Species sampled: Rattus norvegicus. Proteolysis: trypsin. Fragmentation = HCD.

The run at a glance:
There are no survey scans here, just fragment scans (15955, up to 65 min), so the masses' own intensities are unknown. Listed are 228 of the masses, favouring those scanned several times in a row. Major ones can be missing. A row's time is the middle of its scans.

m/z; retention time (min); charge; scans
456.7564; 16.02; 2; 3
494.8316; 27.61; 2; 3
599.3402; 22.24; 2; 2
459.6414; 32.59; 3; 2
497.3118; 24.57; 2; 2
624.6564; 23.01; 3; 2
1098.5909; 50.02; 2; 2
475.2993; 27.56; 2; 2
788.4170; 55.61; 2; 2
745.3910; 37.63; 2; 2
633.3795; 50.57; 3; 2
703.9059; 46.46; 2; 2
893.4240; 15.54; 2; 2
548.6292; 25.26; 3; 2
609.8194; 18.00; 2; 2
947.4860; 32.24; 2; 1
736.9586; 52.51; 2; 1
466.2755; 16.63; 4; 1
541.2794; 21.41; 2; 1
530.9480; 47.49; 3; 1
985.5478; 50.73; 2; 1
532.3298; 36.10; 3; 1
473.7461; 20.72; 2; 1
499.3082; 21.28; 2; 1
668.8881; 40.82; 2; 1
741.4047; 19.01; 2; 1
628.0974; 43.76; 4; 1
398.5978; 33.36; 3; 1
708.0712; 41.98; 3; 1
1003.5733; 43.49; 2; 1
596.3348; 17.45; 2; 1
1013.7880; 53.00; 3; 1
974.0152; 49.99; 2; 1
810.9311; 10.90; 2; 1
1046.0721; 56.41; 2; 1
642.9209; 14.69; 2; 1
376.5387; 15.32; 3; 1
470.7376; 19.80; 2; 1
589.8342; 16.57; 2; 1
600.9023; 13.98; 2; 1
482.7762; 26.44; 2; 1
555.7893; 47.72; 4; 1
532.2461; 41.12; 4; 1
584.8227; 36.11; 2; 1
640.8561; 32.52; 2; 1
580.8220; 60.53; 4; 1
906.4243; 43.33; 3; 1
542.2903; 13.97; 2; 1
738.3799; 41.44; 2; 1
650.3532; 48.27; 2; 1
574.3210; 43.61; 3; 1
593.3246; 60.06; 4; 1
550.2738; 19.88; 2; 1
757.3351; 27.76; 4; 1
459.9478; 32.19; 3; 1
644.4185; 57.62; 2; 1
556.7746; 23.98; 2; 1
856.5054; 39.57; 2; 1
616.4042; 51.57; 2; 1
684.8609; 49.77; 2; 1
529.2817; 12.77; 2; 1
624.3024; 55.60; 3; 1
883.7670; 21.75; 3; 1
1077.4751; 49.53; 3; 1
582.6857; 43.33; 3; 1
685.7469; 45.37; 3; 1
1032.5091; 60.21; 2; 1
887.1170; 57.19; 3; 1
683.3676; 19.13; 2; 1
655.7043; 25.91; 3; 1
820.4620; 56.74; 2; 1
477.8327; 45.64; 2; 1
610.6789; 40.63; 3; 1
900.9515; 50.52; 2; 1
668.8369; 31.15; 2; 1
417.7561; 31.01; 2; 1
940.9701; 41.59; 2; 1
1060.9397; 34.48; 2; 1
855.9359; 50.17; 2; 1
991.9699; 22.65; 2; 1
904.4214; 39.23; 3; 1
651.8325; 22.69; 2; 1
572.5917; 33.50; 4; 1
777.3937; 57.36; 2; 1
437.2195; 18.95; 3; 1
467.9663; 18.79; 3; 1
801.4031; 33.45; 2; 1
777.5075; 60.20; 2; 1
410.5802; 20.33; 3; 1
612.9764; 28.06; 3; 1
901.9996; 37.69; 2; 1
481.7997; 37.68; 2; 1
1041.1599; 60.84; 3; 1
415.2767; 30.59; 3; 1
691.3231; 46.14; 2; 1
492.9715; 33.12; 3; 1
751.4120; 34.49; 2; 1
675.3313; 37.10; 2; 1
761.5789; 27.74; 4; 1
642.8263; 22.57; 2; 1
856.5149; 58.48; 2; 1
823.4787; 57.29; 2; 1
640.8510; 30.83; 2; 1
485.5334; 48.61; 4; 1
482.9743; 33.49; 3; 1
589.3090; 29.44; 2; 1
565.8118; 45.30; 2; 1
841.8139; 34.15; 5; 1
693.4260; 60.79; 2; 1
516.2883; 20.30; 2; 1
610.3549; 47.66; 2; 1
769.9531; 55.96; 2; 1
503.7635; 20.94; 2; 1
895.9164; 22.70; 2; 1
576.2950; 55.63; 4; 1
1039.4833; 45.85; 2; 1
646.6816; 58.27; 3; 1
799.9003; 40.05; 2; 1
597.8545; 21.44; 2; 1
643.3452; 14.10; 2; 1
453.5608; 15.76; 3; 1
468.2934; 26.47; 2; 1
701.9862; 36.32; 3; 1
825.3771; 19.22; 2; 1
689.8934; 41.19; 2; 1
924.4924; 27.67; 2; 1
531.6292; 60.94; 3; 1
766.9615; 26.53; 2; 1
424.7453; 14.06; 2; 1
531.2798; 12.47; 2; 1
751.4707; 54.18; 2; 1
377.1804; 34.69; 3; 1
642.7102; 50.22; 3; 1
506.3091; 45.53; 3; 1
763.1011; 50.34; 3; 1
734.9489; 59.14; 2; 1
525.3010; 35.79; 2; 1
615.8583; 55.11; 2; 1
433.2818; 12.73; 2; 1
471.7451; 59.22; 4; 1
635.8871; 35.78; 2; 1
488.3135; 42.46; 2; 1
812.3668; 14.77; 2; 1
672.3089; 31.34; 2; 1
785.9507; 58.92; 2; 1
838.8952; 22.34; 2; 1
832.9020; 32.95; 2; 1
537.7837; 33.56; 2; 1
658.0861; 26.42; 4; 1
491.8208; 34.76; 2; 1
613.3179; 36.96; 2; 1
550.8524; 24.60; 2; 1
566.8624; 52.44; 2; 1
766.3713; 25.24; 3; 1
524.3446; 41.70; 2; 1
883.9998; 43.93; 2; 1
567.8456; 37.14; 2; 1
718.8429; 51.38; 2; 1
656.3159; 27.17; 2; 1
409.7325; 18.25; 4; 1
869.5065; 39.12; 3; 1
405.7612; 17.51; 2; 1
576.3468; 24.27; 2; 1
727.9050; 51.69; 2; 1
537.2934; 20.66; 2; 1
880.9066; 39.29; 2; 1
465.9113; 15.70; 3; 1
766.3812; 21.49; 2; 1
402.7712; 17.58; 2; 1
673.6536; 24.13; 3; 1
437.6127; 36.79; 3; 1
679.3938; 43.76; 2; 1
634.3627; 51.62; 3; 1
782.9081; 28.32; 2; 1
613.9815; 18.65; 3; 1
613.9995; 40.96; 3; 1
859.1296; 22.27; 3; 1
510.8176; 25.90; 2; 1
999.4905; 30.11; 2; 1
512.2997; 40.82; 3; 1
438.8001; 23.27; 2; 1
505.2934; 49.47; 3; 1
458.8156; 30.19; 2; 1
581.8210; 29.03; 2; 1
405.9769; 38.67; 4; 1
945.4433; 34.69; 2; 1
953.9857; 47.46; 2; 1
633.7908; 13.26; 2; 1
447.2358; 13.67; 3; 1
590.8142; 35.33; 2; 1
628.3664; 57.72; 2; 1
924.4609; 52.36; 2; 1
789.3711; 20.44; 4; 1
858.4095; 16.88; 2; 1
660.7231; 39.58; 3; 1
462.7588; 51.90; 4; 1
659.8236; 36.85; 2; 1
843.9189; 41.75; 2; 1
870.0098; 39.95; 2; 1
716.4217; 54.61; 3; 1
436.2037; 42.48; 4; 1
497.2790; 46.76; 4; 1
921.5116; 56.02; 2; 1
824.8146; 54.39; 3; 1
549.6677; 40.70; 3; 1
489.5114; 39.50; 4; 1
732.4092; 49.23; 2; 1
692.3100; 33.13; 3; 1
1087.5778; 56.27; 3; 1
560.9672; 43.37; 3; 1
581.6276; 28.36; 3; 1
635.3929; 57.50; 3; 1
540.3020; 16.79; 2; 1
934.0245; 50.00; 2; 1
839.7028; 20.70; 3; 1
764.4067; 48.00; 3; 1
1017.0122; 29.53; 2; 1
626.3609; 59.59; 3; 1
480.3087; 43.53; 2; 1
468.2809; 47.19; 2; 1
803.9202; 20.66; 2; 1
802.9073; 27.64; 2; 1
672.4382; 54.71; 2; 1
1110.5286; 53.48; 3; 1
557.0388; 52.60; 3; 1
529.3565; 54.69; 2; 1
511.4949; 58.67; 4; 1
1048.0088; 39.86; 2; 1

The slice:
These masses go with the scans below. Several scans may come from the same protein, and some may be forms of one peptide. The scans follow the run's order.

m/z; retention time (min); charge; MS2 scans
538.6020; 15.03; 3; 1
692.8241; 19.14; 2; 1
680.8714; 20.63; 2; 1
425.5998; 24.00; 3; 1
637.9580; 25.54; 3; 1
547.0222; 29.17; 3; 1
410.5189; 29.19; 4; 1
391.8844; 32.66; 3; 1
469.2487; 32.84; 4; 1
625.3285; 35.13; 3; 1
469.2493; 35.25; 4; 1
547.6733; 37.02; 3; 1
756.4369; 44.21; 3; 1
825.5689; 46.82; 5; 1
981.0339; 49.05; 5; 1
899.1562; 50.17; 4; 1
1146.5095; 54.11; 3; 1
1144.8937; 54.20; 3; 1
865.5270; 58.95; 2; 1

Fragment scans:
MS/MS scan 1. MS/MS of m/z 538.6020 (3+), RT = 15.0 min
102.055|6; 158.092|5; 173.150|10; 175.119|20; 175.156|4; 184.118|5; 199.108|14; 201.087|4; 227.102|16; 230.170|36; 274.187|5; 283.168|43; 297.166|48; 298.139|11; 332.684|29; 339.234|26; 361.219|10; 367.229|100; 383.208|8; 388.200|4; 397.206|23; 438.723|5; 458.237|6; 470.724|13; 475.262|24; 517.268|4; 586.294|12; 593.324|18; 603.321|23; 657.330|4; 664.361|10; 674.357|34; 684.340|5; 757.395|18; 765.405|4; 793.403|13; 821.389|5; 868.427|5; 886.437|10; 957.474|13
Explained peaks: 367.229 is b1, 297.166 is b3^2+, 230.170 is tag ion, 674.357 is y6, 332.684 is b4^2+, 339.234 is a1, 475.262 is y4, 603.321 is y5, 397.206 is b5^2+, 175.119 is y1, 757.395 is y7-CH4SO, 593.324 is b3, 227.102 is PE internal, 199.108 is PE-CO internal, 957.474 is y9-CH4SO, 470.724 is b6^2+, 793.403 is b5, 586.294 is y5-NH3, 298.139 is PEA internal, 664.361 is b4, 886.437 is y8-CH4SO, 361.219 is y3, 102.055 is Imm-E, 458.237 is y4-NH3, 274.187 is y2, 158.092 is y1-NH3, 821.389 is y7, 184.118 is b1^2+, 201.087 is EA internal, 517.268 is prec-CH4SO^3+, 388.200 is b5-H2O^2+, 765.405 is a5, 657.330 is y6-NH3
First choice: [TMT6plex]-HPEAEM[Oxidation]AQNSVR - 0.99

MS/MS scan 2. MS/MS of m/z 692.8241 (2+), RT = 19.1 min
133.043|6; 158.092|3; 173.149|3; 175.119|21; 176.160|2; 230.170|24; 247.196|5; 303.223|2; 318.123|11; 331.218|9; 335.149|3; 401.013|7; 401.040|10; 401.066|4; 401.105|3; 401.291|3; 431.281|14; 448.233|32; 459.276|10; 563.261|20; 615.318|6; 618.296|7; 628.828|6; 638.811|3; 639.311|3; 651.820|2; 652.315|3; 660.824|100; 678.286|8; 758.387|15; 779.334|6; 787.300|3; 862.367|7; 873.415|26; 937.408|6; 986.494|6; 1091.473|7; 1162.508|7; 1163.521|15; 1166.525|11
Explained peaks: 660.824 is prec-CH4SO^2+, 448.233 is y3, 873.415 is b6-CH4SO, 230.170 is tag ion, 175.119 is y1, 563.261 is y4, 758.387 is b5-CH4SO, 431.281 is a2, 318.123 is y2-NH3, 459.276 is b2, 331.218 is b1, 678.286 is y5, 862.367 is y7-CH4SO, 937.408 is b6, 133.043 is Imm-C(cam), 986.494 is b7-CH4SO, 779.334 is y6, 158.092 is y1-NH3, 335.149 is y2, 303.223 is a1
First choice: [TMT6plex]-TQM[Oxidation]TDDIC[Carbamidomethyl]R - 0.99

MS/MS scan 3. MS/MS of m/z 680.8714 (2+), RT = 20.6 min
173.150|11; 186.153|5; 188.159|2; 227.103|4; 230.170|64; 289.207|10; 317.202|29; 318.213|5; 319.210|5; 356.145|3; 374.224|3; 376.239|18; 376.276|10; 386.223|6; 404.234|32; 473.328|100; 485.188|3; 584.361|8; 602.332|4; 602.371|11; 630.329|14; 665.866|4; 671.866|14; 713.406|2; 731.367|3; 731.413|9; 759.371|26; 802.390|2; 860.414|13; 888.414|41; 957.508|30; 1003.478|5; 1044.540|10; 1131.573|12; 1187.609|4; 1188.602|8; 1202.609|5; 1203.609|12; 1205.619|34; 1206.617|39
Explained peaks: 473.328 is y2, 230.170 is tag ion, 888.414 is b6, 404.234 is b2, 957.508 is y6, 317.202 is b1, 759.371 is b5, 376.239 is a2, 630.329 is b4, 671.866 is prec-H2O^2+, 860.414 is a6, 602.371 is y3, 1044.540 is y7, 289.207 is a1, 376.276 is y1, 731.413 is y4, 584.361 is y3-H2O, 386.223 is b2-H2O, 602.332 is a4, 227.103 is PE internal, 356.145 is PEE internal, 485.188 is PEEE internal, 713.406 is y4-H2O
First choice: [TMT6plex]-SSPEEEPK[TMT6plex] - 0.99

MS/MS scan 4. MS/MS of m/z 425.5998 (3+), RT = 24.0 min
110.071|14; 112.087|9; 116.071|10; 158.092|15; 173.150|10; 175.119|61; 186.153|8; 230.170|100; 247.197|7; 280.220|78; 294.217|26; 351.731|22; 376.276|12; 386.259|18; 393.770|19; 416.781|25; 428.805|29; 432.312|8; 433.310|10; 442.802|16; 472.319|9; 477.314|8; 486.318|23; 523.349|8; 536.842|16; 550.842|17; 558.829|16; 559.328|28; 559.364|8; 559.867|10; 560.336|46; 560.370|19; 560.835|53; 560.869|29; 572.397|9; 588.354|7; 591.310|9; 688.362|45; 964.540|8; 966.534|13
Explained peaks: 230.170 is tag ion, 175.119 is y1, 688.362 is y6, 294.217 is b1^2+, 486.318 is b5^2+, 386.259 is b3^2+, 550.842 is b6^2+, 442.802 is b4^2+, 158.092 is y1-NH3, 112.087 is Imm-R-NH3, 591.310 is y5, 477.314 is b5-H2O^2+
First choice: [TMT6plex]-K[TMT6plex]PSLSER - 0.99

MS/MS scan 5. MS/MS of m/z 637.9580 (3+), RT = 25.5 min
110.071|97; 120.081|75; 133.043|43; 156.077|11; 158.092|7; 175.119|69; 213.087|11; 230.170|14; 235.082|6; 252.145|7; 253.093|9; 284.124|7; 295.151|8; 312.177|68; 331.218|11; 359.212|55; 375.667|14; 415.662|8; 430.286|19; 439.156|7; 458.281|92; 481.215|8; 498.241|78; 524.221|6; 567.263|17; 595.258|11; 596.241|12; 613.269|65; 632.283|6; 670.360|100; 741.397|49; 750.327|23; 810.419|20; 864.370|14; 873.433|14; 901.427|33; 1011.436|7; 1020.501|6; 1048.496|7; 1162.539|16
Explained peaks: 670.360 is b4, 110.071 is Imm-H, 458.281 is b2, 498.241 is y4, 120.081 is Imm-F, 175.119 is y1, 312.177 is y2, 613.269 is y5, 359.212 is b1, 741.397 is b5, 133.043 is Imm-C(cam), 901.427 is b6, 750.327 is y6, 430.286 is a2, 1162.539 is b8, 230.170 is tag ion, 375.667 is y6^2+, 873.433 is a6, 864.370 is y7, 596.241 is y5-NH3, 595.258 is y5-H2O, 331.218 is a1, 213.087 is PD internal, 253.093 is HN[Deamidated] internal, 481.215 is y4-NH3, 295.151 is y2-NH3, 1048.496 is b7, 1011.436 is y8, 439.156 is HN[Deamidated]GE internal, 284.124 is PDA internal, 158.092 is y1-NH3, 1020.501 is a7, 632.283 is prec-NH3^3+
First choice: [TMT6plex]-EVPDAC[Carbamidomethyl]FNHN[Deamidated]GEHR - 0.99

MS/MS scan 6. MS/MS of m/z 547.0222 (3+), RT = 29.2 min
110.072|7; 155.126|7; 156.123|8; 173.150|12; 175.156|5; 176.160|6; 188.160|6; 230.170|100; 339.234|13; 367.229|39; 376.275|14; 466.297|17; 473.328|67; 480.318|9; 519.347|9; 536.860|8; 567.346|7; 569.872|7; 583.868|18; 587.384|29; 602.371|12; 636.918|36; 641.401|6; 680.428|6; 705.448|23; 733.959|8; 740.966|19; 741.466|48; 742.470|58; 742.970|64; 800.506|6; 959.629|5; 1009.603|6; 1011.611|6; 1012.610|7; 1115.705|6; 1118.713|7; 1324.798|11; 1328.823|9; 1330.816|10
Explained peaks: 230.170 is tag ion, 473.328 is y2, 367.229 is b1, 636.918 is y7^2+, 587.384 is y6^2+, 583.868 is b6^2+, 466.297 is b2, 376.275 is y1, 339.234 is a1, 602.371 is y3, 480.318 is y4^2+, 519.347 is b5^2+, 536.860 is y5^2+, 567.346 is b3, 110.072 is Imm-H, 680.428 is b4, 959.629 is y4
First choice: [TMT6plex]-HVTLK[TMT6plex]EPK[TMT6plex] - 0.99

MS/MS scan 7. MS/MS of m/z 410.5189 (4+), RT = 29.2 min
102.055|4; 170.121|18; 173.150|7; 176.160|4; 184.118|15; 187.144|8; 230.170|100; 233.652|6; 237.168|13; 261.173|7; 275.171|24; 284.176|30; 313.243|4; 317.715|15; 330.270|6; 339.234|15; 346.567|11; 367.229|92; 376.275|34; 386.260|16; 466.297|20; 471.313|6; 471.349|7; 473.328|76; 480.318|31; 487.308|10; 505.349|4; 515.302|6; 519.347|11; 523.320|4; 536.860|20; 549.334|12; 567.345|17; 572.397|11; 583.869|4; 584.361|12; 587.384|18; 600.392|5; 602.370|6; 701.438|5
Same neutral mass as scan 6, at another charge and at about the same time. Recurring here: that scan's b5^2+, b6^2+, y1, y2, y3, y4^2+, y5^2+ and y6^2+.
Explained peaks: 230.170 is tag ion, 367.229 is b1, 473.328 is y2, 376.275 is y1, 480.318 is y4^2+, 284.176 is b3^2+, 275.171 is b3-H2O^2+, 466.297 is b2, 536.860 is y5^2+, 587.384 is y6^2+, 567.345 is b3, 339.234 is a1, 184.118 is b1^2+, 237.168 is y2^2+, 584.361 is y3-H2O, 549.334 is b3-H2O, 519.347 is b5^2+, 346.567 is b5^3+, 572.397 is TLK[TMT6plex] internal, 487.308 is K[TMT6plex]E internal, 471.349 is LK[TMT6plex] internal, 233.652 is b2^2+, 602.370 is y3, 471.313 is y4-H2O^2+, 600.392 is LK[TMT6plex]E internal, 701.438 is TLK[TMT6plex]E internal, 102.055 is Imm-E, 583.869 is b6^2+
First choice: [TMT6plex]-HVTLK[TMT6plex]EPK[TMT6plex] - 0.99

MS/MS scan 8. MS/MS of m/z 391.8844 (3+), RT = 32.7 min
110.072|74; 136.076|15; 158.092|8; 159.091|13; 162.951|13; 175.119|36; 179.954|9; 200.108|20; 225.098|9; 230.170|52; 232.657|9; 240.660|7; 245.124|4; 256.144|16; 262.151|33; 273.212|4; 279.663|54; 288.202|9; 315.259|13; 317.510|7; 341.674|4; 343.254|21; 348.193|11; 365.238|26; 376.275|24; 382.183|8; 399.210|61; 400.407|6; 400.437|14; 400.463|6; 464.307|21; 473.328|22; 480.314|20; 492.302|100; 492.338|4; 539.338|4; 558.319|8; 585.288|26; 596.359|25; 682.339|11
Explained peaks: 492.302 is b2, 110.072 is Imm-H, 399.210 is y3, 230.170 is tag ion, 175.119 is y1, 262.151 is y2, 585.288 is y4, 365.238 is a1, 464.307 is a2, 200.108 is y3^2+, 136.076 is Imm-Y, 159.091 is Imm-W, 682.339 is y5, 225.098 is HS internal, 158.092 is y1-NH3, 382.183 is y3-NH3, 341.674 is y5^2+, 245.124 is y2-NH3
First choice: [TMT6plex]-YVPWHSR - 0.99

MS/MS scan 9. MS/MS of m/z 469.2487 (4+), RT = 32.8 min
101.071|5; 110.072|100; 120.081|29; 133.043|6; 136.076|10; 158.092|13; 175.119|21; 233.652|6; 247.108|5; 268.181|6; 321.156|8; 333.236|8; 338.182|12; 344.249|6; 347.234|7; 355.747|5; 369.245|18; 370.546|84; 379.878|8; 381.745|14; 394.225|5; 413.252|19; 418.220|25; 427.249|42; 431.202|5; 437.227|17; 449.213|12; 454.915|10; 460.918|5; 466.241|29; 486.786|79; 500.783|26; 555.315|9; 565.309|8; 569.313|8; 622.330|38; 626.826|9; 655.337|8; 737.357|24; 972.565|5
Explained peaks: 110.072 is Imm-H, 427.249 is b5^2+, 622.330 is y5, 120.081 is Imm-F, 466.241 is y3, 500.783 is b6^2+, 418.220 is b8^3+, 737.357 is y6, 175.119 is y1, 437.227 is b9^3+, 158.092 is y1-NH3, 338.182 is y2, 449.213 is y3-NH3, 136.076 is Imm-Y, 626.826 is b8^2+, 379.878 is b7^3+, 565.309 is y4, 321.156 is y2-NH3, 655.337 is b9^2+, 569.313 is b7^2+, 347.234 is b4^2+, 233.652 is b2-NH3^2+, 133.043 is Imm-C(cam), 101.071 is Imm-Q
First choice: [TMT6plex]-RPPLC[Carbamidomethyl]FHN[Deamidated]GVQYR - 0.99

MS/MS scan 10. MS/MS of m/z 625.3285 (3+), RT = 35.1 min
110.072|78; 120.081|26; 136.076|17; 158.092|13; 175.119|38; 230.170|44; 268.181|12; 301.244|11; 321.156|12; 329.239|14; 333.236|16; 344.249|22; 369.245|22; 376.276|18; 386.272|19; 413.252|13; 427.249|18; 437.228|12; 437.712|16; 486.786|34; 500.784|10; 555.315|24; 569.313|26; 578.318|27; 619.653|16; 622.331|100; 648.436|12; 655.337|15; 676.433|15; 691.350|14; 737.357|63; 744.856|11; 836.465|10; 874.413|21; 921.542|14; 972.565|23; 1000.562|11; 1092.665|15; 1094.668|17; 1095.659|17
Same neutral mass as scan 9, in a different charge state, but 2 min later. Shared peaks include scan 9's b5^2+, b6^2+, b7^2+, b9^2+, y1, y5 and y6.
Explained peaks: 622.331 is y5, 110.072 is Imm-H, 737.357 is y6, 230.170 is tag ion, 175.119 is y1, 120.081 is Imm-F, 569.313 is b7^2+, 972.565 is a6, 874.413 is y7, 386.272 is b1, 427.249 is b5^2+, 136.076 is Imm-Y, 437.712 is y7^2+, 619.653 is prec-NH3^3+, 655.337 is b9^2+, 676.433 is b4-NH3, 158.092 is y1-NH3, 321.156 is y2-NH3, 744.856 is y12^2+, 1000.562 is b6, 500.784 is b6^2+, 836.465 is b5-NH3
First choice: [TMT6plex]-RPPLC[Carbamidomethyl]FHN[Deamidated]GVQYR - 0.99

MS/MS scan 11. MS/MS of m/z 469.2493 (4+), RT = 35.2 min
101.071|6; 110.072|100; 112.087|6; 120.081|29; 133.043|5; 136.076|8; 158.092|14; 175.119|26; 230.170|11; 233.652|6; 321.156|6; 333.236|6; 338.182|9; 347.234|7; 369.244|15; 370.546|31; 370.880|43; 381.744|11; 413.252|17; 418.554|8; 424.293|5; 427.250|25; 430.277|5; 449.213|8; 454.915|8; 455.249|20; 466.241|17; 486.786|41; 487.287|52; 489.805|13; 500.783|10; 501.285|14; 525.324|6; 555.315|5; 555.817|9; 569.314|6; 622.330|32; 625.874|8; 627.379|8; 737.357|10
Same precursor as scan 9, but 2 min later. Recurring here: scan 9's b5^2+, b6^2+, b7^2+, y1, y2, y3, y5 and y6.
Explained peaks: 110.072 is Imm-H, 622.330 is y5, 120.081 is Imm-F, 175.119 is y1, 427.250 is b5^2+, 466.241 is y3, 158.092 is y1-NH3, 230.170 is tag ion, 500.783 is b6^2+, 737.357 is y6, 338.182 is y2, 136.076 is Imm-Y, 449.213 is y3-NH3, 347.234 is b4^2+, 569.314 is b7^2+, 101.071 is Imm-Q, 321.156 is y2-NH3, 112.087 is Imm-R-NH3, 233.652 is b2-NH3^2+, 133.043 is Imm-C(cam)
First choice: [TMT6plex]-RPPLC[Carbamidomethyl]FHN[Deamidated]GVQYR - 0.99

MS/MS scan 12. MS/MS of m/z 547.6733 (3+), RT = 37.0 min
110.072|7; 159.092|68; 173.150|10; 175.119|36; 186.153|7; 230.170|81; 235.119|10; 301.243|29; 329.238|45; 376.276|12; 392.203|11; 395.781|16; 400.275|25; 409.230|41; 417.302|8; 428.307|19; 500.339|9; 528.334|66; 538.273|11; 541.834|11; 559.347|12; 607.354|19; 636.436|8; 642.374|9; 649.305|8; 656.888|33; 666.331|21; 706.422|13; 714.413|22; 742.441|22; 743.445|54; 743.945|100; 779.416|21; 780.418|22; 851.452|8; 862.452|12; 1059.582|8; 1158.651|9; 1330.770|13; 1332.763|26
Explained peaks: 230.170 is tag ion, 329.238 is b1, 656.888 is y7^2+, 301.243 is a1, 428.307 is b2, 607.354 is y6^2+, 395.781 is y3^2+, 376.276 is y1, 559.347 is b3, 541.834 is y5^2+, 851.452 is b5
First choice: [TMT6plex]-VVMYEGK[TMT6plex]K[TMT6plex] - 0.99

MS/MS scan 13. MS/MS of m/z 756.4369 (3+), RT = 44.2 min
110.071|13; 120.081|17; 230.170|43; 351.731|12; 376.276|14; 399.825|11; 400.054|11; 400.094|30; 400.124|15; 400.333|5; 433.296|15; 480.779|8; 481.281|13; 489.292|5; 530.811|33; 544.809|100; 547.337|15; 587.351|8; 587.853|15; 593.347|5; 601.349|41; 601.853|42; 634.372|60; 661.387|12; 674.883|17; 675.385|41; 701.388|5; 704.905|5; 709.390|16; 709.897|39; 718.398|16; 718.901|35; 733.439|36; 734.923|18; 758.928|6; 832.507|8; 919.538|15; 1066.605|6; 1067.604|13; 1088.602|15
Explained peaks: 544.809 is b6^2+, 634.372 is y4, 230.170 is tag ion, 601.853 is b7^2+ isotope, 601.349 is b7^2+, 733.439 is y5, 120.081 is Imm-F, 674.883 is b8^2+, 718.398 is b9^2+, 709.390 is b9-H2O^2+, 1088.602 is b6, 547.337 is y3, 919.538 is y7, 433.296 is y2, 376.276 is y1, 351.731 is b2^2+, 480.779 is b5^2+, 832.507 is y6, 758.928 is b10-H2O^2+, 1066.605 is y8
First choice: [TMT6plex]-K[TMT6plex]DNSGQIFSVVSNGK[TMT6plex] - 0.99

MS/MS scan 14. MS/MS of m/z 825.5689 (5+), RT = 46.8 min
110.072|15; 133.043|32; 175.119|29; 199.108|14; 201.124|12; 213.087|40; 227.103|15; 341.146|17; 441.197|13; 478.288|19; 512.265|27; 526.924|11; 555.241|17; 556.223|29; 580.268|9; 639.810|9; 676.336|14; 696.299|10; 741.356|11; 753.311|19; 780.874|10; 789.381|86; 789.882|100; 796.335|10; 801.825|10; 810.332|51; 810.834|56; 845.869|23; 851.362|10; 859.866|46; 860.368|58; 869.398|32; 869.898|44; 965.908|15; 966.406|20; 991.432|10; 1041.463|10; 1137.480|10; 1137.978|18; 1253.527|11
Explained peaks: 789.882 is y13^2+ isotope, 789.381 is y13^2+, 860.368 is b13^2+ isotope, 810.834 is b12^2+ isotope, 810.332 is b12^2+, 859.866 is b13^2+, 869.898 is y14^2+ isotope, 213.087 is PD internal, 133.043 is Imm-C(cam), 869.398 is y14^2+, 175.119 is y1, 556.223 is PDIDD internal, 512.265 is y8^2+, 966.406 is b15^2+ isotope, 753.311 is b11^2+, 478.288 is y3, 1137.978 is b18^2+ isotope, 555.241 is PENVD internal, 341.146 is PEN internal, 965.908 is b15^2+, 110.072 is Imm-H, 227.103 is PE internal, 676.336 is y11^2+, 199.108 is PE-CO internal, 441.197 is PDID internal, 201.124 is IS internal, 1253.527 is b9, 780.874 is y13-NH3^2+, 801.825 is b12-NH3^2+, 1137.480 is b18^2+, 851.362 is b13-NH3^2+, 991.432 is b7
First choice: GDAC[Carbamidomethyl]K[TMT6plex]DDFDHDNVPDIDDIC[Carbamidomethyl]PENVDISETDFRR - 0.90

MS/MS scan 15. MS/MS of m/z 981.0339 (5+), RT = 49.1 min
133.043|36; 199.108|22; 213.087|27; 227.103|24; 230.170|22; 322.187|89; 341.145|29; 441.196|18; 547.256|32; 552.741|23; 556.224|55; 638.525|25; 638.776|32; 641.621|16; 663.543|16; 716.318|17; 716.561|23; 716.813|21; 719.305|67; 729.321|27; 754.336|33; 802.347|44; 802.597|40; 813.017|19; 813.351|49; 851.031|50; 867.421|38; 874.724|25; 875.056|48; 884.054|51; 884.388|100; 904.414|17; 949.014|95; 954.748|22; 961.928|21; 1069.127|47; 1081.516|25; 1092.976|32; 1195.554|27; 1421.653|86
Explained peaks: 884.388 is b20^3+ isotope, 322.187 is y2, 1421.653 is y12, 719.305 is b5, 556.224 is PDIDD internal, 884.054 is b20^3+, 851.031 is b19^3+, 813.351 is b18^3+ isotope, 1069.127 is b25^3+, 867.421 is y7, 133.043 is Imm-C(cam), 754.336 is y6, 1092.976 is b16^2+, 547.256 is b3, 341.145 is PEN internal, 1195.554 is y10, 213.087 is PD internal, 1081.516 is y9, 227.103 is PE internal, 552.741 is b9^2+, 954.748 is b22^3+, 199.108 is PE-CO internal, 230.170 is tag ion, 961.928 is b14^2+, 813.017 is b18^3+, 441.196 is PDID internal, 904.414 is b13^2+, 641.621 is b14^3+
First choice: [TMT6plex]-DSDGDGRGDAC[Carbamidomethyl]K[TMT6plex]DDFDHDNVPDIDDIC[Carbamidomethyl]PENVDISETDFR via the M+2 peak - 0.90

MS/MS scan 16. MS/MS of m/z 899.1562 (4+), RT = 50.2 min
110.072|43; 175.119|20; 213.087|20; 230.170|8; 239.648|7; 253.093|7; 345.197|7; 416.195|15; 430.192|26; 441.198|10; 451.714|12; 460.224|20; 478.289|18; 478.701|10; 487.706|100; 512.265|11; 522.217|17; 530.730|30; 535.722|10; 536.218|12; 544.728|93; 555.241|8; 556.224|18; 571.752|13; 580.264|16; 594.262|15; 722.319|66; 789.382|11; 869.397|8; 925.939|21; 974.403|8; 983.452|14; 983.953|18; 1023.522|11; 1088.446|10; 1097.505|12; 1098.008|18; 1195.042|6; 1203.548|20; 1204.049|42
Explained peaks: 487.706 is b6^2+, 544.728 is b7^2+, 722.319 is b4, 110.072 is Imm-H, 1204.049 is y20^2+ isotope, 430.192 is b5^2+, 925.939 is y15^2+, 460.224 is b2, 213.087 is PD internal, 175.119 is y1, 1203.548 is y20^2+, 983.953 is y16^2+ isotope, 1098.008 is y18^2+ isotope, 556.224 is PDIDD internal, 478.289 is y3, 594.262 is b8^2+, 983.452 is y16^2+, 536.218 is b7-NH3^2+, 1097.505 is y18^2+, 789.382 is y13^2+, 1023.522 is y8, 512.265 is y8^2+, 1088.446 is b7, 441.198 is PDID internal, 478.701 is b6-H2O^2+, 535.722 is b7-H2O^2+, 230.170 is tag ion, 555.241 is PENVD internal, 869.397 is y14^2+, 974.403 is b6, 345.197 is b1, 253.093 is DH internal, 239.648 is y3^2+, 1195.042 is y20-NH3^2+
First choice: [TMT6plex]-DDFDHDNVPDIDDIC[Carbamidomethyl]PENVDISETDFRR via the M+1 peak - 0.99

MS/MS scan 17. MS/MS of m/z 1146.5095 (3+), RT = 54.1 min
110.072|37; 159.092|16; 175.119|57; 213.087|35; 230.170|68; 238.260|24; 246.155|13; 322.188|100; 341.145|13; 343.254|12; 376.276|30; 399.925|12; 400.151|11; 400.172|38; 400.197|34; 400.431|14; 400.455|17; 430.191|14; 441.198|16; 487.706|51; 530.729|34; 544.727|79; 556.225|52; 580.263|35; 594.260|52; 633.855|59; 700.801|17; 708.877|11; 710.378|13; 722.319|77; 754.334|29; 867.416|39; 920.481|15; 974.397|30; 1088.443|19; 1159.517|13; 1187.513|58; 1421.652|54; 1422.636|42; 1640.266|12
Explained peaks: 322.188 is y2, 544.727 is b7^2+, 722.319 is b4, 230.170 is tag ion, 1187.513 is b8, 175.119 is y1, 1421.652 is y12, 594.260 is b8^2+, 556.225 is PDIDD internal, 487.706 is b6^2+, 867.416 is y7, 110.072 is Imm-H, 213.087 is PD internal, 974.397 is b6, 754.334 is y6, 1088.443 is b7, 441.198 is PDID internal, 430.191 is b5^2+, 1159.517 is a8, 341.145 is PEN internal
First choice: [TMT6plex]-DDFDHDNVPDIDDIC[Carbamidomethyl]PENVDISETDFR via the M+1 peak - 0.90

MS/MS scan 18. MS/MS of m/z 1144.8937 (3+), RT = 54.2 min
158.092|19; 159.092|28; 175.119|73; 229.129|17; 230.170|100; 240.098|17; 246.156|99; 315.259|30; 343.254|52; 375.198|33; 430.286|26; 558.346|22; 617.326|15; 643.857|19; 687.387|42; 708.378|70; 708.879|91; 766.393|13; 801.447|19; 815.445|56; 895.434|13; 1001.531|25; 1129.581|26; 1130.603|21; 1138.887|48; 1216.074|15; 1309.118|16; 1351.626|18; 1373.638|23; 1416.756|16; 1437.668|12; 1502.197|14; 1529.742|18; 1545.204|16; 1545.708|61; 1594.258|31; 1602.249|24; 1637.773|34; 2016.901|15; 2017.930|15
Explained peaks: 230.170 is tag ion, 246.156 is y2, 708.879 is y12^2+ isotope, 175.119 is y1, 708.378 is y12^2+, 815.445 is b5, 343.254 is b1, 687.387 is b4, 375.198 is y3, 315.259 is a1, 159.092 is Imm-W, 430.286 is b2, 1129.581 is b7, 1001.531 is b6, 558.346 is b3, 1130.603 is y10, 158.092 is y1-NH3, 801.447 is y7, 643.857 is y11^2+, 229.129 is y2-NH3, 617.326 is y5
First choice: [TMT6plex]-LSQEQWQQQQEEEDERETVALLEEAR via the M+2 peak - 0.75 / [TMT6plex]-LSQEQWQQQQ[Deamidated]EEEDERETVALLEEAR via the M+1 peak - 0.10 / [TMT6plex]-LSQEQWQQQ[Deamidated]QEEEDERETVALLEEAR via the M+1 peak - 0.10 / [TMT6plex]-LSQEQWQQ[Deamidated]QQEEEDERETVALLEEAR via the M+1 peak - 0.05

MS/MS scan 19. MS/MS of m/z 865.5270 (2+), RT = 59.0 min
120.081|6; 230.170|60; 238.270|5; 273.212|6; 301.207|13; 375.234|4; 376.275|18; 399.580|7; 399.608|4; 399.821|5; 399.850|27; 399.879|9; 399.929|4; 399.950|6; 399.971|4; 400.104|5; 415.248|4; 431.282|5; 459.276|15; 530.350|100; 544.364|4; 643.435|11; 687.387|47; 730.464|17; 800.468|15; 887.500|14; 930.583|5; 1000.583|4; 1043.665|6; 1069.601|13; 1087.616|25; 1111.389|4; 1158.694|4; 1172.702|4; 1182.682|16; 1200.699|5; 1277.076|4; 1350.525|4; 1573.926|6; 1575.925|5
Explained peaks: 530.350 is y3, 230.170 is tag ion, 687.387 is b5, 1087.616 is b9, 376.275 is y1, 730.464 is y5, 1182.682 is b10-H2O, 459.276 is b3, 800.468 is b6, 887.500 is b7, 1069.601 is b9-H2O, 301.207 is b1, 643.435 is y4, 273.212 is a1, 1043.665 is y8, 1200.699 is b10, 431.282 is a3, 930.583 is y7, 1000.583 is b8, 1158.694 is y9, 1172.702 is a10
First choice: [TMT6plex]-AGTLDLSLSLPGK[TMT6plex] - 0.99

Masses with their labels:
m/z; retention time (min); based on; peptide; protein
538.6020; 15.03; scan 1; [TMT6plex]-HPEAEM[Oxidation]AQNSVR; Jup
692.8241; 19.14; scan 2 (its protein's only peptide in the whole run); [TMT6plex]-TQM[Oxidation]TDDIC[Carbamidomethyl]R; Vitamin K-dependent protein Z (A6IWJ9) (rests on one peptide)
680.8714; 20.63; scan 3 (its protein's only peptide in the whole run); [TMT6plex]-SSPEEEPK[TMT6plex]; Trim5 (rests on one peptide)
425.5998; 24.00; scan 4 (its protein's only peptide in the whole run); [TMT6plex]-K[TMT6plex]PSLSER; Irag2 (rests on one peptide)
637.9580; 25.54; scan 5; [TMT6plex]-EVPDAC[Carbamidomethyl]FNHN[Deamidated]GEHR; Thbs1
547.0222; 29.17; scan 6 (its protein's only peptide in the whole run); [TMT6plex]-HVTLK[TMT6plex]EPK[TMT6plex]; B2m (rests on one peptide)
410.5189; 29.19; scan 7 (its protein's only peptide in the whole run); [TMT6plex]-HVTLK[TMT6plex]EPK[TMT6plex]; B2m (rests on one peptide)
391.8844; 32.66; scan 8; [TMT6plex]-YVPWHSR; Nhlrc3
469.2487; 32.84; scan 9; [TMT6plex]-RPPLC[Carbamidomethyl]FHN[Deamidated]GVQYR; Thbs1
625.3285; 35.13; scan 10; [TMT6plex]-RPPLC[Carbamidomethyl]FHN[Deamidated]GVQYR; Thbs1
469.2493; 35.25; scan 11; [TMT6plex]-RPPLC[Carbamidomethyl]FHN[Deamidated]GVQYR; Thbs1
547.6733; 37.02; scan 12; [TMT6plex]-VVMYEGK[TMT6plex]K[TMT6plex]; Thbs1
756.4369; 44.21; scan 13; [TMT6plex]-K[TMT6plex]DNSGQIFSVVSNGK[TMT6plex]; Thbs1
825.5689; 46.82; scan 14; GDAC[Carbamidomethyl]K[TMT6plex]DDFDHDNVPDIDDIC[Carbamidomethyl]PENVDISETDFRR; Thbs1
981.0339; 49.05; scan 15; [TMT6plex]-DSDGDGRGDAC[Carbamidomethyl]K[TMT6plex]DDFDHDNVPDIDDIC[Carbamidomethyl]PENVDISETDFR via the M+2 peak; Thbs1
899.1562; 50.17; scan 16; [TMT6plex]-DDFDHDNVPDIDDIC[Carbamidomethyl]PENVDISETDFRR via the M+1 peak; Thbs1
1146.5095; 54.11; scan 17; [TMT6plex]-DDFDHDNVPDIDDIC[Carbamidomethyl]PENVDISETDFR via the M+1 peak; Thbs1
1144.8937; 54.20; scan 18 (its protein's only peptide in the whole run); [TMT6plex]-LSQEQWQQQQEEEDERETVALLEEAR via the M+2 peak (uncertain); Yju2 (rests on one peptide)
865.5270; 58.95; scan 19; [TMT6plex]-AGTLDLSLSLPGK[TMT6plex]; Thbs1

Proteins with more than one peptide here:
- Scans 5, 9, 10, 11, 12, 13, 14, 15, 16, 17 and 19: 9 peptides of Thrombospondin-1 (Thbs1, A0A0G2JV24). These scans cover residues 110-137, 315-327, 595-608, 921-960 and 1124-1131 of its 1171 residues.